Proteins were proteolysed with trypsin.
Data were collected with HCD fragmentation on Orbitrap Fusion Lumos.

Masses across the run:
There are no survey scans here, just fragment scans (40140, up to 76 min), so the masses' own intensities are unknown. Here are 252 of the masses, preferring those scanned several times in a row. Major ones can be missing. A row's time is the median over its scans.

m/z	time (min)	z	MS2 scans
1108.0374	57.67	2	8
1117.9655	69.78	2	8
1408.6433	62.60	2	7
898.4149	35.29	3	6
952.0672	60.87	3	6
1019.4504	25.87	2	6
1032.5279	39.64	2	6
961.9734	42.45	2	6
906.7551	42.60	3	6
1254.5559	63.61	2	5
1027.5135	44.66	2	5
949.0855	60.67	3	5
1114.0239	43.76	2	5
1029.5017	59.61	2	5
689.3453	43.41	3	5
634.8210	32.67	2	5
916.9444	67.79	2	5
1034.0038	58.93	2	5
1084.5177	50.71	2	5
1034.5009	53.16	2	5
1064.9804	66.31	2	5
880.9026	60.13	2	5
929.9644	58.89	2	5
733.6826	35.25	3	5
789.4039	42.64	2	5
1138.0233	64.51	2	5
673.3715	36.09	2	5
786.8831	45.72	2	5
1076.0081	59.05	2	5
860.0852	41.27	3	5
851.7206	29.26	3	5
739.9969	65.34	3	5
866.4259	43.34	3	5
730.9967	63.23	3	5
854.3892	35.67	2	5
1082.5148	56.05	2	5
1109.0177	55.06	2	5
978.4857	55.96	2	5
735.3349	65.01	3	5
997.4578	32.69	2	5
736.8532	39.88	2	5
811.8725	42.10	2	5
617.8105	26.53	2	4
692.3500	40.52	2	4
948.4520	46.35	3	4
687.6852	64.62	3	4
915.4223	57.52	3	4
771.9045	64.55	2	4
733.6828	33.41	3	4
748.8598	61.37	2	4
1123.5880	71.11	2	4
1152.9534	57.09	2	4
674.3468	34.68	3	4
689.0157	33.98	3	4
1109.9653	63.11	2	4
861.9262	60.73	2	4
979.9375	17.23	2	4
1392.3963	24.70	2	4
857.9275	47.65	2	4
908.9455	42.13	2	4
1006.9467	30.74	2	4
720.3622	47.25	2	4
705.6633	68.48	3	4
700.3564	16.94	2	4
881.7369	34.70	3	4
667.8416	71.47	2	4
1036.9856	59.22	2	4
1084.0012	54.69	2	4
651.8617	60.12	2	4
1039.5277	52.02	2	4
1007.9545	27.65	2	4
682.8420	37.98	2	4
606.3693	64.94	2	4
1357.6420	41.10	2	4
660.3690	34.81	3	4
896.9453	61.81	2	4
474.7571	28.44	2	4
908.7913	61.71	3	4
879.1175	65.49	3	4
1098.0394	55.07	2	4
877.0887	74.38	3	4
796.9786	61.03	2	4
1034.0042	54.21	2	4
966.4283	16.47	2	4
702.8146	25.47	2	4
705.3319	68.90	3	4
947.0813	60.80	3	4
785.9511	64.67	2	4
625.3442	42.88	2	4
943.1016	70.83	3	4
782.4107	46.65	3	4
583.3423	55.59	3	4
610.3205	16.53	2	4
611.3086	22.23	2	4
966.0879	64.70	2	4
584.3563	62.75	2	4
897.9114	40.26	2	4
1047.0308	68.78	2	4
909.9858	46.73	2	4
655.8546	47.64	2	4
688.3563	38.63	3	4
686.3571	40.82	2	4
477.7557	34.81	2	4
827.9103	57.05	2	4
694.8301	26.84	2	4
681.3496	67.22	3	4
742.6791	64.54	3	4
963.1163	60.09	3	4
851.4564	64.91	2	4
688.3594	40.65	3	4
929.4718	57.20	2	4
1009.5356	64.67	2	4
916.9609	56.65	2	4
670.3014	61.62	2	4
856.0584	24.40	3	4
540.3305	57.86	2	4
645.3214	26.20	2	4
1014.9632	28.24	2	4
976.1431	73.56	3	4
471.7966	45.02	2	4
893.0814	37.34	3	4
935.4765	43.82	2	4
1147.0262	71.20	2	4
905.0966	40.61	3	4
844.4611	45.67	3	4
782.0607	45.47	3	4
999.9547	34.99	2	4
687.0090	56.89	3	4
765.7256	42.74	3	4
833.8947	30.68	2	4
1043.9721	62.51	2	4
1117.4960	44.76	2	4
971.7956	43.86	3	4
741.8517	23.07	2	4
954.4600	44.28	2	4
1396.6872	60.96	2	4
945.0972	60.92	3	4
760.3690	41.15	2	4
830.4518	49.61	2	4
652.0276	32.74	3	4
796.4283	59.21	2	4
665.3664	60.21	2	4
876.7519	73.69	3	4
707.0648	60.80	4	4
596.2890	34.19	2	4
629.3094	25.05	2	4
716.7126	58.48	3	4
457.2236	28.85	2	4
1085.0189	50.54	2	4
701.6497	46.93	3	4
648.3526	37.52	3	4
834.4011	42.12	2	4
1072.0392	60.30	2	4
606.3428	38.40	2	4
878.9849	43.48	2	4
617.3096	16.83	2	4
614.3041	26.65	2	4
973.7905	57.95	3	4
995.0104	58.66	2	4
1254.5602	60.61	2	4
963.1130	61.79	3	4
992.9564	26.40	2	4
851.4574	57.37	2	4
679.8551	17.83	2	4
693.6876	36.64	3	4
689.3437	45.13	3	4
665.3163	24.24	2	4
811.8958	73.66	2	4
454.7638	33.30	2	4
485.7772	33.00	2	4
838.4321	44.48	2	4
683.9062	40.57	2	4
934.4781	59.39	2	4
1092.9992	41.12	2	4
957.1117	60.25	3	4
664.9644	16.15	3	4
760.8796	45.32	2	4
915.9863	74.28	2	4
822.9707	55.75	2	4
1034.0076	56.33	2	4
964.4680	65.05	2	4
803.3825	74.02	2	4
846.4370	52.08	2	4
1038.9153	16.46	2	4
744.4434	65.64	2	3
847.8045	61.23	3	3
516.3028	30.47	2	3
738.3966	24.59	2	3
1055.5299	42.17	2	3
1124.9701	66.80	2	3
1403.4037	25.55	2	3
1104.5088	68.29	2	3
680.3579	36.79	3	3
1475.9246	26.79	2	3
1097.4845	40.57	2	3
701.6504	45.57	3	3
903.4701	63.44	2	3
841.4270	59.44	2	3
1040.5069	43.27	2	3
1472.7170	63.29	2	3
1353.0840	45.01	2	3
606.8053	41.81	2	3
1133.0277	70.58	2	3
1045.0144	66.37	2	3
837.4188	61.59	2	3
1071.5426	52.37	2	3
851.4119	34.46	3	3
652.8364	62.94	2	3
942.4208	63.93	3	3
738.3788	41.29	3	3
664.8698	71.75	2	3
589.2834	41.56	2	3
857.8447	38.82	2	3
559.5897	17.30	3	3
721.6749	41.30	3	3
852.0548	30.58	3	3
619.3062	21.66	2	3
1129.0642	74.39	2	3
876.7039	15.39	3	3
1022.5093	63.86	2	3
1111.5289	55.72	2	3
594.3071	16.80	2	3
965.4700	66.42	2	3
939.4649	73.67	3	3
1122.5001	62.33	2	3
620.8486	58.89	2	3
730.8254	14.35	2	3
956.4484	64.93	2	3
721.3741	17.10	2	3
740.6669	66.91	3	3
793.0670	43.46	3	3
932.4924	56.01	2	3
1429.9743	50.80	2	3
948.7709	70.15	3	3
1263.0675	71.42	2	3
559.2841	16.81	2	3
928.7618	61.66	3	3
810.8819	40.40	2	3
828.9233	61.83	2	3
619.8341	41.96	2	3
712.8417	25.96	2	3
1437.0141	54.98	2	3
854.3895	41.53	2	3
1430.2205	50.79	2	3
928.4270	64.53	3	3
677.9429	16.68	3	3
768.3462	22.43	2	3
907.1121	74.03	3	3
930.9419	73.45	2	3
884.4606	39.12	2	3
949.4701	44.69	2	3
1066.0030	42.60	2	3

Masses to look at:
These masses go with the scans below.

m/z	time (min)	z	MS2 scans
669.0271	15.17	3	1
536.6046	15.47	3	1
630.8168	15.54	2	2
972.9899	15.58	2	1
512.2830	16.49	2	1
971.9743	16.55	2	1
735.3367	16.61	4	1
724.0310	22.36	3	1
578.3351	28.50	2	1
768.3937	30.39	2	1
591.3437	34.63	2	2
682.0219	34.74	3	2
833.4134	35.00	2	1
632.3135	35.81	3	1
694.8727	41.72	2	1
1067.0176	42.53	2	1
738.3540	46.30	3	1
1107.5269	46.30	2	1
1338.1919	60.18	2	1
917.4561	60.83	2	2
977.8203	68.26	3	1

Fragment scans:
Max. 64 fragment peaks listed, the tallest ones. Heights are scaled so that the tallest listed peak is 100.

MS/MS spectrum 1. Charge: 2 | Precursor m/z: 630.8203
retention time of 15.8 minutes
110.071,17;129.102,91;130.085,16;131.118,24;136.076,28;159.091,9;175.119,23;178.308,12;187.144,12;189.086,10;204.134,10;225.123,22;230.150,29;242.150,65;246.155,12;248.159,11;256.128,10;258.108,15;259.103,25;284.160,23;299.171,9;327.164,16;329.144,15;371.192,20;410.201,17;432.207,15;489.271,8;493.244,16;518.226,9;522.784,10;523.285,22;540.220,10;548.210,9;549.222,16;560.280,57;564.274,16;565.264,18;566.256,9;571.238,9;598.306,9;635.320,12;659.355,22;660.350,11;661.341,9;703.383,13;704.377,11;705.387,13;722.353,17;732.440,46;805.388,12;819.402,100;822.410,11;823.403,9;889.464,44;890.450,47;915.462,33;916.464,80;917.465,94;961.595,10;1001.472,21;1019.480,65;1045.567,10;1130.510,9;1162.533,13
Candidate sequences:
1) LQEAPSAASQMK 90%
Peaks accounted for:
ion	m/z
y4	493.244
y5	564.274
y6	635.320
y7	722.353
y8	819.402
y8++	410.201
y9	890.450
y10	1019.480
b2	242.150
b3	371.192
y1-H2O	129.102
y1-NH3	130.085
y10-H2O	1001.472
y11-NH3	1130.510
y11-H2O++	565.264
b2-NH3	225.123
internal-APS	256.128
internal-APSA	327.164
internal-QEA	329.144

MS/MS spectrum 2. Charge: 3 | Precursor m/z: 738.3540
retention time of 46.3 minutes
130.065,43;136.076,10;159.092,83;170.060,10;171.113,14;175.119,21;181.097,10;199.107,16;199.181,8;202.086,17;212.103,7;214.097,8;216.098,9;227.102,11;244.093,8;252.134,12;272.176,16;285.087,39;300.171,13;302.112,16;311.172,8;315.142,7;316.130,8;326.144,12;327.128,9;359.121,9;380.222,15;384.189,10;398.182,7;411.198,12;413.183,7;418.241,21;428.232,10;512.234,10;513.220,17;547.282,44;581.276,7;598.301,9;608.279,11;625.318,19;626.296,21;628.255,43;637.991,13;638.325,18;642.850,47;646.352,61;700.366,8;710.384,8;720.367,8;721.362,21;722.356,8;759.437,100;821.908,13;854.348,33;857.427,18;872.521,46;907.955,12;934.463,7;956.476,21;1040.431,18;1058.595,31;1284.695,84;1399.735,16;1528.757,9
Candidate sequences:
1) WDPTANEDPEWILVEKDR 99%
Peaks accounted for:
ion	m/z
y1	175.119
y3	418.241
y4	547.282
y5	646.352
y6	759.437
y6++	380.222
y7	872.521
y8	1058.595
y10	1284.695
y10++	642.850
y11	1399.735
y11++	700.366
y12	1528.757
y13++	821.908
y14++	857.427
y15++	907.955
y16++	956.476
y16+++	637.991
b2	302.112
internal-PT-CO	171.113
internal-PT-H2O	181.097
internal-PT	199.107
internal-NE-CO	216.098
internal-PE	227.102
internal-NE	244.093
internal-WI-CO	272.176
internal-WI	300.171
internal-EW	316.130
internal-NED	359.121
internal-PTAN	384.189
internal-PEW	413.183
internal-PTANED	628.255
imm(W)	159.092
y16+++ isotope	638.325

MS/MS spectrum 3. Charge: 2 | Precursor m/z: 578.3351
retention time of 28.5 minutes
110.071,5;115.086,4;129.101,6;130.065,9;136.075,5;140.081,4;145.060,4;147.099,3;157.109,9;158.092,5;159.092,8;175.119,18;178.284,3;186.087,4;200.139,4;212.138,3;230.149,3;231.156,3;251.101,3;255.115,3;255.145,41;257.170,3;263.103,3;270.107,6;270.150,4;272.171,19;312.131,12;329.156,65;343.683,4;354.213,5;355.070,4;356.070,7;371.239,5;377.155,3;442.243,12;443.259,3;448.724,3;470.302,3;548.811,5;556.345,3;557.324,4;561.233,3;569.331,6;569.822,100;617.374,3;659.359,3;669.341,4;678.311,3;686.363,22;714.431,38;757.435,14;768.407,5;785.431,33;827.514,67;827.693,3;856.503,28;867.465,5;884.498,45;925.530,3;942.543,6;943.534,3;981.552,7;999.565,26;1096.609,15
Candidate sequences:
1) RGDLPFVVPR 99%
Peaks accounted for:
ion	m/z
y1	175.119
y2	272.171
y3	371.239
y5	617.374
y6	714.431
y7	827.514
y8	942.543
y9	999.565
b3	329.156
b4	442.243
b5++	270.150
b6	686.363
b6++	343.683
b7	785.431
b8	884.498
b9	981.552
y1-H2O	157.109
y1-NH3	158.092
y2-NH3	255.145
y3-NH3	354.213
b3-NH3	312.131
b6-NH3	669.341
b7-NH3	768.407
b8-NH3	867.465
a7	757.435
a8	856.503
prec-H2O++	569.331
prec-NH3++	569.822

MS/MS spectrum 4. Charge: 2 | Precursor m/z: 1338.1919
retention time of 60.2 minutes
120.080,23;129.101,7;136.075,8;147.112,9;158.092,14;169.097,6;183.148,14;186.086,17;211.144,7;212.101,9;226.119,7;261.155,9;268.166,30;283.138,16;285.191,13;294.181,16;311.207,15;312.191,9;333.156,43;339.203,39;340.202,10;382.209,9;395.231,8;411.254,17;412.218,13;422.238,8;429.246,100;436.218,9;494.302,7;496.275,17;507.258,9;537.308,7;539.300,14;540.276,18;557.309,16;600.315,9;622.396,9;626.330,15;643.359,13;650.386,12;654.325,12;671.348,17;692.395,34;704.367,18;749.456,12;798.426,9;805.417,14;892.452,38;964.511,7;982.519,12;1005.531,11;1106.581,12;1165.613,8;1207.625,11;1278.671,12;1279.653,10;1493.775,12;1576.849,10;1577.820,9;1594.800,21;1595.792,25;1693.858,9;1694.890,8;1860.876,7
Candidate sequences:
1) NAFPLGAPTLVTSQATTLSTFQPANK 90%
Peaks accounted for:
ion	m/z
y1	147.112
y2	261.155
y4	429.246
y5	557.309
y6	704.367
y7	805.417
y8	892.452
y9	1005.531
y10	1106.581
y11	1207.625
y12	1278.671
y14	1493.775
y15	1594.800
y16	1693.858
b2	186.086
b3	333.156
b6	600.315
b7	671.348
b10	982.519
y1-H2O	129.101
y4-NH3	412.218
y5-NH3	540.276
b7-NH3	654.325
b10-H2O	964.511
b12-NH3	1165.613
a2	158.092
a7	643.359
internal-AP	169.097
internal-PL-CO	183.148
internal-PL	211.144
internal-QP	226.119
internal-PLG	268.166
internal-PAN	283.138
internal-PTL-H2O	294.181
internal-PTL	312.191
internal-PLGA	339.203
imm(F)	120.080
y15 isotope	1595.792

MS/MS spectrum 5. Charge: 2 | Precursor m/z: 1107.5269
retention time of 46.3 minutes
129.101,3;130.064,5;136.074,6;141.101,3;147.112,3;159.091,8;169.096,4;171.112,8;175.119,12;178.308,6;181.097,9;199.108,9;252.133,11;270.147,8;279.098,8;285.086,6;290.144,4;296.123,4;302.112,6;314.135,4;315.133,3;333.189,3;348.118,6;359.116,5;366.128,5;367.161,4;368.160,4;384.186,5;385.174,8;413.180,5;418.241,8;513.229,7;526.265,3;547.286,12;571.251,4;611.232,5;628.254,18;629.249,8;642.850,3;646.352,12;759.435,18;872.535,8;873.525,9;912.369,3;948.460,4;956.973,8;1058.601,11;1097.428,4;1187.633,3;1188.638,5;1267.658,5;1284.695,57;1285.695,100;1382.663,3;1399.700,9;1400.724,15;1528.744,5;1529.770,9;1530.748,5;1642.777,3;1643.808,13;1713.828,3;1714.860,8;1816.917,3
Against scan 2, the neutral mass is about 1.00 Da heavier. Shared peaks include scan 2's y4, y5, y6, y7, y8, y10, y10++ and y12. Moved by the same mass, divided by the ion's charge: scan 2's y16++ to 956.973.
Candidate sequences:
1) WDPTAN[+0.9840]EDPEWILVEKDR 85%
2) WDPTANEDPEWILVEKDR as its M+1 isotope 5%
The 1 Da shift has two readings: isotope or deamidation.
Peaks accounted for, taking the likeliest candidate:
ion	m/z
y1	175.119
y2	290.144
y3	418.241
y4	547.286
y5	646.352
y6	759.435
y7	872.535
y8	1058.601
y9	1187.633
y10	1284.695
y10++	642.850
y11	1399.700
y12	1528.744
y13	1643.808
y14	1714.860
y16++	956.973
b2	302.112
b5	571.251
y10-NH3	1267.658
y16-NH3++	948.460
internal-PTA-H2O	252.133
internal-PTA	270.147
internal-DPT-H2O	296.123
internal-DPT	314.135
internal-DPTA	385.174
internal-PEW	413.180
internal-PEWI	526.265
imm(W)	159.091

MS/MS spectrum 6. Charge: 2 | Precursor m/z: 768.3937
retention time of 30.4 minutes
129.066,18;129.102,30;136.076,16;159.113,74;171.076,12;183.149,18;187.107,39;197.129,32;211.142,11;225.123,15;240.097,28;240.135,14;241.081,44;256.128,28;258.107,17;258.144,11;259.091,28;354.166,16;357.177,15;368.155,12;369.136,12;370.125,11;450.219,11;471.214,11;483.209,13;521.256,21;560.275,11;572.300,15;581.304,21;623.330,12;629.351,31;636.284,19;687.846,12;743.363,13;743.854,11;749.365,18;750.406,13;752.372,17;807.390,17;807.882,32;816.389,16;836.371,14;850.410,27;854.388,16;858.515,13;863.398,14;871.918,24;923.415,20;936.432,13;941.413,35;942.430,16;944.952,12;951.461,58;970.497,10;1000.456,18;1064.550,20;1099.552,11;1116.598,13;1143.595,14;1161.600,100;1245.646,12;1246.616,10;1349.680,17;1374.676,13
Candidate sequences:
1) SVSTPLTTLDATSDK 99%
Peaks accounted for:
ion	m/z
y4	450.219
y5	521.256
y6	636.284
y7	749.365
y8	850.410
y9	951.461
y10	1064.550
y11	1161.600
y11++	581.304
y13	1349.680
b2	187.107
y1-H2O	129.102
y11-H2O	1143.595
y11-H2O++	572.300
b3-H2O	256.128
b4-H2O	357.177
a2	159.113

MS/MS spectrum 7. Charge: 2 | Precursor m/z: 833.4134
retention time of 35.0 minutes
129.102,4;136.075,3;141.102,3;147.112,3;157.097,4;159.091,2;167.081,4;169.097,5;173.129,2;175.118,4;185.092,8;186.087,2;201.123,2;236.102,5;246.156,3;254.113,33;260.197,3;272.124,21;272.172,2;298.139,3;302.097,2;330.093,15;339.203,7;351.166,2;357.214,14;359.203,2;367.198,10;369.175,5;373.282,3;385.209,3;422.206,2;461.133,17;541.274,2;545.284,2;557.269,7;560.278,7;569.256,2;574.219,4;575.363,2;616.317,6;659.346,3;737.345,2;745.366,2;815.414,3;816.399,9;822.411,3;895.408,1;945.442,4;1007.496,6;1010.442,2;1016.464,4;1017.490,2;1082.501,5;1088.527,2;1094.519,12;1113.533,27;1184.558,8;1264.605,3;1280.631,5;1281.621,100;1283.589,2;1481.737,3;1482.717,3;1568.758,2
Candidate sequences:
1) PSSIPAPAEAEAWSPR 99%
Peaks accounted for:
ion	m/z
y1	175.118
y2	272.172
y3	359.203
y4	545.284
y5	616.317
y6	745.366
y7	816.399
y8	945.442
y10	1113.533
y10++	557.269
y11	1184.558
y12	1281.621
y14	1481.737
y15	1568.758
b2	185.092
b3	272.124
b4	385.209
y12-NH3	1264.605
b2-H2O	167.081
b3-H2O	254.113
b4-H2O	367.198
a2	157.097
a4	357.214
internal-PA-CO	141.102
internal-PA	169.097
internal-SI-CO	173.129
internal-SI	201.123
internal-PAE	298.139
internal-APAE	369.175
internal-PAEAEA	569.256
imm(W)	159.091

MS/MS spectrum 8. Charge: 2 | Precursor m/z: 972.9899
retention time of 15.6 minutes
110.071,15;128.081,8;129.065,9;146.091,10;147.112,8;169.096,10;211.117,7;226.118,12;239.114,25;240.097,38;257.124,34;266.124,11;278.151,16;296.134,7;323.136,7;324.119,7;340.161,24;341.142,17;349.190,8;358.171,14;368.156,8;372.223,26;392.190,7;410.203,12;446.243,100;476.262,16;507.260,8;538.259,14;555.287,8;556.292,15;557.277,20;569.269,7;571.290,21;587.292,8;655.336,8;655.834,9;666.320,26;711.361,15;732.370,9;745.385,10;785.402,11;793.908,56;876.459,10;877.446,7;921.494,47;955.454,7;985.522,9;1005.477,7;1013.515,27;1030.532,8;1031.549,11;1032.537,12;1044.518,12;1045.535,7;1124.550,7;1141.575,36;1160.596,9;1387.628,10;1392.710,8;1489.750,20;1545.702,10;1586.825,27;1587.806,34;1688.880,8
Candidate sequences:
1) QQTPPSQQQPLHQPAMK as its M+1 isotope 99%
Peaks accounted for:
ion	m/z
y1	147.112
y2	278.151
y3	349.190
y4	446.243
y6	711.361
y8	921.494
y12	1392.710
y13	1489.750
y13++	745.385
y14	1586.825
y14++	793.908
b2	257.124
b3	358.171
y5-NH3	557.277
y9-NH3	1032.537
y10-NH3	1160.596
y14-NH3++	785.402
b2-H2O	239.114
b2-NH3	240.097
b3-H2O	340.161
b3-NH3	341.142
b9-H2O	1005.477
internal-PA	169.096
internal-QP	226.118
internal-HQ	266.124
internal-PPSQ	410.203
internal-QPLH	476.262
internal-PPSQQ	538.259
internal-PSQQQ	569.269
internal-PPSQQQ	666.320
imm(H)	110.071

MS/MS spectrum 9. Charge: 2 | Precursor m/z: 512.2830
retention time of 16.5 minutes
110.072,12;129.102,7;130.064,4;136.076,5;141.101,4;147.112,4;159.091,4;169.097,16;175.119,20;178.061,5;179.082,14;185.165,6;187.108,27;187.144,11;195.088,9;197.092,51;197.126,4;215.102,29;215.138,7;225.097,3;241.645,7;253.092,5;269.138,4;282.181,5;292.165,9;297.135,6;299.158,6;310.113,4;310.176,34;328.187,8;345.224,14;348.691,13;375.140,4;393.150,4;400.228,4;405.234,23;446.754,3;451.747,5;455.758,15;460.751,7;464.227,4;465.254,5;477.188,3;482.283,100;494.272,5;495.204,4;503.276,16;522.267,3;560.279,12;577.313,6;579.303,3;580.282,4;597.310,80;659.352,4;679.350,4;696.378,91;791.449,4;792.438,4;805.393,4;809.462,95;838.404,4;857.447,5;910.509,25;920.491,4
Candidate sequences:
1) [+42.0106]-ATLVDHGIR 85%
Peaks accounted for:
ion	m/z
y1	175.119
y3	345.224
y4	482.283
y4++	241.645
y5	597.310
y5++	299.158
y6	696.378
y6++	348.691
y7	809.462
y7++	405.234
y8	910.509
y8++	455.758
b2	215.102
b3	328.187
y4-NH3	465.254
y5-H2O	579.303
y5-NH3	580.282
y7-H2O	791.449
y7-NH3	792.438
y8-H2O++	446.754
b2-H2O	197.092
b3-H2O	310.176
a2	187.108
prec-H2O++	503.276
internal-TL-CO	187.144
internal-HG	195.088
internal-TL	215.138
internal-DH-CO	225.097
internal-DH	253.092
internal-DHG	310.113
imm(H)	110.072

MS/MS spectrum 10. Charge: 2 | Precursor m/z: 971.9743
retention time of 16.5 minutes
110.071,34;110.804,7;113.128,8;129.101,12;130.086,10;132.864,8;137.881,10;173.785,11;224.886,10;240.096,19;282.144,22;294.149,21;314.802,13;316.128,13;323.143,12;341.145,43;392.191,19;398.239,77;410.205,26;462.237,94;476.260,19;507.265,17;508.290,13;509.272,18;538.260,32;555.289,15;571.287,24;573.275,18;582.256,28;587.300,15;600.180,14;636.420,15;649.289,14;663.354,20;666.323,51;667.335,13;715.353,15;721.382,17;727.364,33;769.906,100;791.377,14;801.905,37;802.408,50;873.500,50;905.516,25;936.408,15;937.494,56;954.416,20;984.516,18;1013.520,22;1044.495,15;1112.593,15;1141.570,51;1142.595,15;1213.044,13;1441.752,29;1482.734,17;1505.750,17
Candidate sequences:
1) [-17.0265]-QQTPPSQQQPLHQPAM[+15.9949]K 90%
Peaks accounted for:
ion	m/z
y2	294.149
y4	462.237
y8	937.494
y13	1505.750
y14++	801.905
b2	240.096
b3	341.145
y1-H2O	129.101
y1-NH3	130.086
y4-CH4SO	398.239
y5-NH3	573.275
y6-CH4SO	663.354
y13-CH4SO	1441.752
y14-CH4SO++	769.906
internal-PPS	282.144
internal-PPSQ	410.205
internal-QPLH	476.260
internal-PPSQQ	538.260
internal-PPSQQQ	666.323
imm(H)	110.071
y14++ isotope	802.408

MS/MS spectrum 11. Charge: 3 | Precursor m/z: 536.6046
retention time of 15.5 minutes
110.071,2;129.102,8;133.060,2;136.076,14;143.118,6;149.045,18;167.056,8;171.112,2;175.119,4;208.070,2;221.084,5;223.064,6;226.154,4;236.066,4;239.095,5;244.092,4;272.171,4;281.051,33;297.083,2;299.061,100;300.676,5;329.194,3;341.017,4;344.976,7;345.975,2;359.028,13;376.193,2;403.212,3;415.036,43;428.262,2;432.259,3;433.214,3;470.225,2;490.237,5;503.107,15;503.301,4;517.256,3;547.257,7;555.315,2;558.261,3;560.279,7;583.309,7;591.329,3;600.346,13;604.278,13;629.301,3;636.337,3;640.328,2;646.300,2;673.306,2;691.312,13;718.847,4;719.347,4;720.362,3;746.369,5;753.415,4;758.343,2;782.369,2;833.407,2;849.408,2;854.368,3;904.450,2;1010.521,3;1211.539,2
Candidate sequences:
1) DQEPKPSPEPAAVSR 90%
Peaks accounted for:
ion	m/z
y1	175.119
y4	432.259
y5	503.301
y6	600.346
y6++	300.676
y10	1010.521
b2	244.092
b7	782.369
Likely co-fragmented peptide: AVPKEDIYSGGGGGGSR/3 at m/z 536.27, with b2 171.112, y4 376.193, y5 433.214, y6 490.237, y7 547.257, y8 604.278, b6 640.328, y9 691.312, b7 753.415

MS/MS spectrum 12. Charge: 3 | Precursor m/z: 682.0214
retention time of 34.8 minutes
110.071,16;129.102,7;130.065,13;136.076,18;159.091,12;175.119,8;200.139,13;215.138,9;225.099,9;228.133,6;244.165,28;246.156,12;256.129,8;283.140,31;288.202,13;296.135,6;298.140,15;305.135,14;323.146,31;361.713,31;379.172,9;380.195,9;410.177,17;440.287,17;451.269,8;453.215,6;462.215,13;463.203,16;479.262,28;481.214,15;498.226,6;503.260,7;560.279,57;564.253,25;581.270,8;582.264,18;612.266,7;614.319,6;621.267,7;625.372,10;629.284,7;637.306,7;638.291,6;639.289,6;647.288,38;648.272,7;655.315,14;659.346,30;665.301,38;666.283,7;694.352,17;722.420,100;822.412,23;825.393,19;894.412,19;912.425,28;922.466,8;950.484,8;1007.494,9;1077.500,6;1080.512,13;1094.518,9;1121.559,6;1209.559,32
Candidate sequences:
1) NLESHLMSPAEIPGQPVPK 99%
Peaks accounted for:
ion	m/z
y2	244.165
y4	440.287
y6	625.372
y7	722.420
y7++	361.713
b2	228.133
b5	581.270
b6	694.352
b7	825.393
b8	912.425
b10	1080.512
b11	1209.559
y1-H2O	129.102
b8-H2O	894.412
a2	200.139
internal-SPA	256.129
internal-PGQ	283.140
internal-PAE	298.140
internal-PGQP	380.195
internal-PGQPV	479.262
imm(H)	110.071

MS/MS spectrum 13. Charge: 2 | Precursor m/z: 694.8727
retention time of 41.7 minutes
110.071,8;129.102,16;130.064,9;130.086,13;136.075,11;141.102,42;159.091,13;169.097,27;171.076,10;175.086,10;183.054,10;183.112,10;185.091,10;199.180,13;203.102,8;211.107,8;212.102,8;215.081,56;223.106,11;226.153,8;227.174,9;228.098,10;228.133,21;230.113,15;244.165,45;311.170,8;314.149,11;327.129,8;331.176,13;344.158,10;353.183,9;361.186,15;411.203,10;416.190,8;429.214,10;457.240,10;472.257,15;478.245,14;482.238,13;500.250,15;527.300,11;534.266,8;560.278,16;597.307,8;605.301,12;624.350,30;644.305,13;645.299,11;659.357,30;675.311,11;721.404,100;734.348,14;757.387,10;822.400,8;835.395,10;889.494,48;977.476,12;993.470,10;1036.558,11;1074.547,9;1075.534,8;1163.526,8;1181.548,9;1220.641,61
Candidate sequences:
1) APPSFPAPPPWPK 99%
Peaks accounted for:
ion	m/z
y2	244.165
y4	527.300
y5	624.350
y6	721.404
y8	889.494
y9	1036.558
y11	1220.641
y12++	659.357
b2	169.097
b4	353.183
b5	500.250
b6	597.307
y1-H2O	129.102
y1-NH3	130.086
y2-H2O	226.153
b5-H2O	482.238
a2	141.102
a5	472.257
internal-PS	185.091
internal-PPSF	429.214
internal-PPPW	478.245
imm(W)	159.091

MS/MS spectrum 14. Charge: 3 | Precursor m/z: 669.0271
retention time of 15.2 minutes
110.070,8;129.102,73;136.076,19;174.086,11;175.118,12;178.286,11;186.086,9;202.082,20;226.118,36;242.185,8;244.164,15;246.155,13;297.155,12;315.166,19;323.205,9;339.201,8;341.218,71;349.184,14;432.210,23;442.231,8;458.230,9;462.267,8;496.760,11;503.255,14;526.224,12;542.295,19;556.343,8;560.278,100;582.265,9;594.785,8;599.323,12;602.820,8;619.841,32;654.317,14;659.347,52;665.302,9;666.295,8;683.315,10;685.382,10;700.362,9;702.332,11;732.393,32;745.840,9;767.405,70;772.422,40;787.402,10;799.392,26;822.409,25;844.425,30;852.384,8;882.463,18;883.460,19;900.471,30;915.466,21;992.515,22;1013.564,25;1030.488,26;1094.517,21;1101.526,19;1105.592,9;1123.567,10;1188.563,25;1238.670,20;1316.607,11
Candidate sequences:
1) LKGQDPGAPQLQSESKPPK 99%
Peaks accounted for:
ion	m/z
y2	244.164
y3	341.218
y5	556.343
y6	685.382
y7	772.422
y8	900.471
y9	1013.564
y11	1238.670
y11++	619.841
y14++	732.393
y17++	882.463
b2	242.185
b5	542.295
b8	767.405
b10	992.515
b10++	496.760
b11	1105.592
y1-H2O	129.102
y3-H2O	323.205
y8-NH3	883.460
y8-NH3++	442.231
internal-PGA	226.118
internal-APQ	297.155
internal-PQL	339.201
internal-SESK	432.210

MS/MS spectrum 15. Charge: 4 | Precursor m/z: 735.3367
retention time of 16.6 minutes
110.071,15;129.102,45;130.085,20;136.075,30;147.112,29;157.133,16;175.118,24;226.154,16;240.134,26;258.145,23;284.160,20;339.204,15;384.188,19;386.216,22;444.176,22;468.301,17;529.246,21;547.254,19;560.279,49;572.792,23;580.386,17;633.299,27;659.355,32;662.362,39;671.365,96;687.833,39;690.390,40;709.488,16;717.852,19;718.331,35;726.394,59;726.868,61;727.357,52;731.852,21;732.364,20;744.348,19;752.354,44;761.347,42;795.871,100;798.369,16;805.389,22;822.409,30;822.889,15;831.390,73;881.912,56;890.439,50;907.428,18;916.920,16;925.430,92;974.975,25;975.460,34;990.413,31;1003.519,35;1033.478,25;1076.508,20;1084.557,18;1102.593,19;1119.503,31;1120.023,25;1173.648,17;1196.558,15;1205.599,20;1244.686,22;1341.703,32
Candidate sequences:
1) TGGPAYGPSSDVSTASETESEKREEPNR 90%
Peaks accounted for:
ion	m/z
y1	175.118
y3	386.216
y9++	572.792
y11++	687.833
y12++	752.354
y13++	795.871
y14++	831.390
y15++	881.912
y16++	925.430
y17++	974.975
y20++	1119.503
y22++	1196.558
b5	384.188
b6	547.254
b11	990.413
y14-NH3++	822.889
y16-NH3++	916.920
b6-H2O	529.246
imm(Y)	136.075

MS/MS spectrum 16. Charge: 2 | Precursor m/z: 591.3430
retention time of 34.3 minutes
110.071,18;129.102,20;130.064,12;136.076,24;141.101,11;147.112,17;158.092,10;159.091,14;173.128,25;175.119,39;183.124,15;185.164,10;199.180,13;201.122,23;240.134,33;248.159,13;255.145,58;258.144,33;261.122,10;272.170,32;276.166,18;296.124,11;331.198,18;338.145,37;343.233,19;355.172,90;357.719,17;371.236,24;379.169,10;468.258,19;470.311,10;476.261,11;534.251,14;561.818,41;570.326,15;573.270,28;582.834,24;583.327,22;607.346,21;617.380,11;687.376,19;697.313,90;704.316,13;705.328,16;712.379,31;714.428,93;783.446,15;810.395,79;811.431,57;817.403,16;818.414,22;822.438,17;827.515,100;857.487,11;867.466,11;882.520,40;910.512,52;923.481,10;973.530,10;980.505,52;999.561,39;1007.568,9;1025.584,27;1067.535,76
Compared with scan 3, this peptide measures about 26.02 Da heavier. Shared peaks include scan 3's y1, y2, y3, y5, y6, y7 and y9. Moved by the same mass: scan 3's b3 to 355.172, b4 to 468.258, b6 to 712.379, b8 to 910.512, b9 to 1007.568.
Candidate sequences:
1) [+26.0157]-RGDLPFVVPR 90%
Peaks accounted for:
ion	m/z
y1	175.119
y2	272.170
y3	371.236
y4	470.311
y5	617.380
y6	714.428
y6++	357.719
y7	827.515
y9	999.561
b1	183.124
b3	355.172
b4	468.258
b6	712.379
b8	910.512
b9	1007.568
y1-NH3	158.092
y2-NH3	255.145
b3-NH3	338.145
a8	882.520
prec-NH3++	582.834

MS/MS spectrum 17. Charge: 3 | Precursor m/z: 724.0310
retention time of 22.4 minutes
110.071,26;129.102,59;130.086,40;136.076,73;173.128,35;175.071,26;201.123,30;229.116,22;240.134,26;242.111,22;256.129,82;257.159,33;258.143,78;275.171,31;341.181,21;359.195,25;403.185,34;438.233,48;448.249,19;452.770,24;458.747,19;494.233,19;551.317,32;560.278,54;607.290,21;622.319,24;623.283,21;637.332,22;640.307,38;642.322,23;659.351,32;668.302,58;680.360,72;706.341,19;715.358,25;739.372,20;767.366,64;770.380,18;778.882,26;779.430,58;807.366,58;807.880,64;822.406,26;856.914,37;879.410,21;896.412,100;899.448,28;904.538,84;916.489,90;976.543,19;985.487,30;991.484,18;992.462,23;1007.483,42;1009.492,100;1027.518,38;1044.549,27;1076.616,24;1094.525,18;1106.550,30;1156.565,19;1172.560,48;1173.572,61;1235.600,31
Candidate sequences:
1) VTSAVVGPSHEVQEQSSGPFK 99%
Peaks accounted for:
ion	m/z
y4	448.249
y6	622.319
y8	879.410
y9	1007.483
y10	1106.550
y11	1235.600
y14++	778.882
y15++	807.366
y16++	856.914
y19++	985.487
b2	201.123
b4	359.195
y1-H2O	129.102
y1-NH3	130.086
b4-H2O	341.181
b13-H2O++	637.332
a2	173.128
internal-SAV-H2O	240.134
internal-GPS	242.111
internal-SAV	258.143
internal-HEVQ	494.233
imm(H)	110.071
Likely co-fragmented peptide: SSVEQHVELYQK/2 at m/z 723.86, with b2 175.071, y2 275.171, b4 403.185, y3 438.233, y4 551.317, b6 668.302, y5 680.360, b7 767.366, y6 779.430, b8 896.412, y7 916.489, b9 1009.492, y8 1044.549, b10 1172.560

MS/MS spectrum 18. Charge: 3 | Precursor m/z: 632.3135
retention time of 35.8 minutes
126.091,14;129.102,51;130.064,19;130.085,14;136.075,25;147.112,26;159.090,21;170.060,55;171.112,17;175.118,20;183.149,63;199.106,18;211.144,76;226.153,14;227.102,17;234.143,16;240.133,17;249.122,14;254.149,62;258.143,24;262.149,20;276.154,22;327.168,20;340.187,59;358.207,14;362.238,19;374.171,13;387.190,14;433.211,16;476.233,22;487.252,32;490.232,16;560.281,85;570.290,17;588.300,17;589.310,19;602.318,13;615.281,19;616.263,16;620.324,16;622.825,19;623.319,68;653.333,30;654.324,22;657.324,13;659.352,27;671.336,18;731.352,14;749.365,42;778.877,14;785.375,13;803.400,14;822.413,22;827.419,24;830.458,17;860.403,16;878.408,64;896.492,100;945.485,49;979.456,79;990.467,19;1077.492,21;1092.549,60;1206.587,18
Candidate sequences:
1) [+26.0157]-IAEFTTNLTEEEEKSK 90%
Peaks accounted for:
ion	m/z
y1	147.112
y2	234.143
y3	362.238
y5	620.324
y6	749.365
y7	878.408
y8	979.456
y8++	490.232
y9	1092.549
y10	1206.587
y11++	654.324
b2	211.144
b3	340.187
b4	487.252
b5	588.300
b7	803.400
y1-H2O	129.102
y1-NH3	130.085
y5-H2O	602.318
y6-H2O	731.352
y7-H2O	860.403
b5-H2O	570.290
b6-H2O	671.336
b7-H2O	785.375
a2	183.149
internal-EK-H2O	240.133
internal-FT	249.122
internal-EK	258.143
internal-EEK	387.190

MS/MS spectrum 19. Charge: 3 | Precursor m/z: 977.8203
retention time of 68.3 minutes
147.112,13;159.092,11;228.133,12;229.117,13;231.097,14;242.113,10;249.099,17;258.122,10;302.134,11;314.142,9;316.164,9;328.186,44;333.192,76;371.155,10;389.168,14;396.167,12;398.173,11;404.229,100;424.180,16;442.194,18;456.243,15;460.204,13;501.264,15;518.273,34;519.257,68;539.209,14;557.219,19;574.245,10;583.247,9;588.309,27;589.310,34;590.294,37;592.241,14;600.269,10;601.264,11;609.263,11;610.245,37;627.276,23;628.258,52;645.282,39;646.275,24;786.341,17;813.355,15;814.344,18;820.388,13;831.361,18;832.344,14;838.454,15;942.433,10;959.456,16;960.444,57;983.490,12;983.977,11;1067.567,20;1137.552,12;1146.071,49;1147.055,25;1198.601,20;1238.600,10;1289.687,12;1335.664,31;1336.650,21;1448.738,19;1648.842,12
Candidate sequences:
1) S[+27.9949]LVQANPEVAMDSIIHMTQHISPTQR 50%
2) [+27.9949]-SLVQANPEVAMDSIIHMTQHISPTQR 40%
These differ only in where the modification sits.
Peaks accounted for, taking the likeliest candidate:
ion	m/z
y3	404.229
y5	588.309
y7	838.454
y9	1067.567
y10	1198.601
y11	1335.664
y12	1448.738
y14	1648.842
y20++	1146.071
y22++	1238.600
b2	229.117
b3	328.186
b4	456.243
b18++	983.490
y20-NH3++	1137.552

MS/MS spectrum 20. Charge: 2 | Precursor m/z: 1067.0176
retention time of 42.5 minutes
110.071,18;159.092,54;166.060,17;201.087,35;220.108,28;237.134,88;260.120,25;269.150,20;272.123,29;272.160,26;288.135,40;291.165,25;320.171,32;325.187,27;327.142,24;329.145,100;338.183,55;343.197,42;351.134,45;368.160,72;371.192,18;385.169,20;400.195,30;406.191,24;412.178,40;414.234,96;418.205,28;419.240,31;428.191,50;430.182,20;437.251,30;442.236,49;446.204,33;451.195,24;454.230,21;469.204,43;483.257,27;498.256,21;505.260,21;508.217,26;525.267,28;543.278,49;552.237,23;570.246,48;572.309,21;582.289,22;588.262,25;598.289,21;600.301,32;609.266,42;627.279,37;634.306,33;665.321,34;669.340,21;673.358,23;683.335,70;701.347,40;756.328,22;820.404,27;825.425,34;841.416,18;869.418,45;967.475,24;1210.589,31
Candidate sequences:
1) VHTVVASNN[+0.9840]GSVFSVEVDGSK 70%
2) VHTVVASN[+0.9840]NGSVFSVEVDGSK 10%
These differ only in where the modification sits.
Peaks accounted for, taking the likeliest candidate:
ion	m/z
y3	291.165
y4	406.191
y5	505.260
y6	634.306
y8	820.404
y9	967.475
y12	1210.589
b2	237.134
b3	338.183
b4	437.251
y10-NH3++	525.267
b3-H2O	320.171
b4-H2O	419.240
internal-VDG	272.123
imm(H)	110.071

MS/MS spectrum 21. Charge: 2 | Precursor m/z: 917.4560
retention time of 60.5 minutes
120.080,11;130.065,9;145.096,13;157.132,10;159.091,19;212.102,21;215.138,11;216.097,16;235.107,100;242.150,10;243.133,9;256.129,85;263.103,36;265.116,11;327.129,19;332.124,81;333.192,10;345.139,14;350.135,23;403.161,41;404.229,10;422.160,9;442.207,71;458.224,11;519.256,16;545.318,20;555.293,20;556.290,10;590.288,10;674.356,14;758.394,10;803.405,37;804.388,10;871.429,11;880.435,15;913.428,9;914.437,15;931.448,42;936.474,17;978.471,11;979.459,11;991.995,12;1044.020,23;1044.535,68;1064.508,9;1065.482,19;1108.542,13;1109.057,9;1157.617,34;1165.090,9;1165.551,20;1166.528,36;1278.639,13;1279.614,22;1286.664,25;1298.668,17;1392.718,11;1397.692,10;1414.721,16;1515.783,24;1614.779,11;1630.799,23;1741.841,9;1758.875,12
Candidate sequences:
1) AIIEEM[+15.9949]LDLLEQSEGK 90%
Peaks accounted for:
ion	m/z
y11	1278.639
b8	931.448
b9	1044.535
b10	1157.617
b11	1286.664
b12	1414.721
b14	1630.799
b12-NH3	1397.692
a2	157.132
Likely co-fragmented peptide: DFSALESQLQDTQELLQEENRQK/3 at m/z 917.11, with b2 263.103, b3 350.135, y4 545.318, y6 803.405, y12 1515.783, y14 1758.875

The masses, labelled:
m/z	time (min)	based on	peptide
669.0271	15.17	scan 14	LKGQDPGAPQLQSESKPPK
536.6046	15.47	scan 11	DQEPKPSPEPAAVSR
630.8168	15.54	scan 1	LQEAPSAASQMK
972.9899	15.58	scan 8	QQTPPSQQQPLHQPAMK as its M+1 isotope
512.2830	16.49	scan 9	[+42.0106]-ATLVDHGIR
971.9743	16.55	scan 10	[-17.0265]-QQTPPSQQQPLHQPAM[+15.9949]K
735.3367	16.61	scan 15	TGGPAYGPSSDVSTASETESEKREEPNR
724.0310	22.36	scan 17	VTSAVVGPSHEVQEQSSGPFK
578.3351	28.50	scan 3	RGDLPFVVPR
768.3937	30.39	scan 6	SVSTPLTTLDATSDK
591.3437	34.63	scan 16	[+26.0157]-RGDLPFVVPR
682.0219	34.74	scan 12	NLESHLMSPAEIPGQPVPK
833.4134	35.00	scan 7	PSSIPAPAEAEAWSPR
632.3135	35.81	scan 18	[+26.0157]-IAEFTTNLTEEEEKSK
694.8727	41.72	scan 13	APPSFPAPPPWPK
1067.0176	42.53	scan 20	VHTVVASNN[+0.9840]GSVFSVEVDGSK (uncertain)
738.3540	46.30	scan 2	WDPTANEDPEWILVEKDR
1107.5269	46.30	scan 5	WDPTAN[+0.9840]EDPEWILVEKDR
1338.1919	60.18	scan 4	NAFPLGAPTLVTSQATTLSTFQPANK
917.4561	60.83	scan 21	AIIEEM[+15.9949]LDLLEQSEGK
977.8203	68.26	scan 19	S[+27.9949]LVQANPEVAMDSIIHMTQHISPTQR (site uncertain)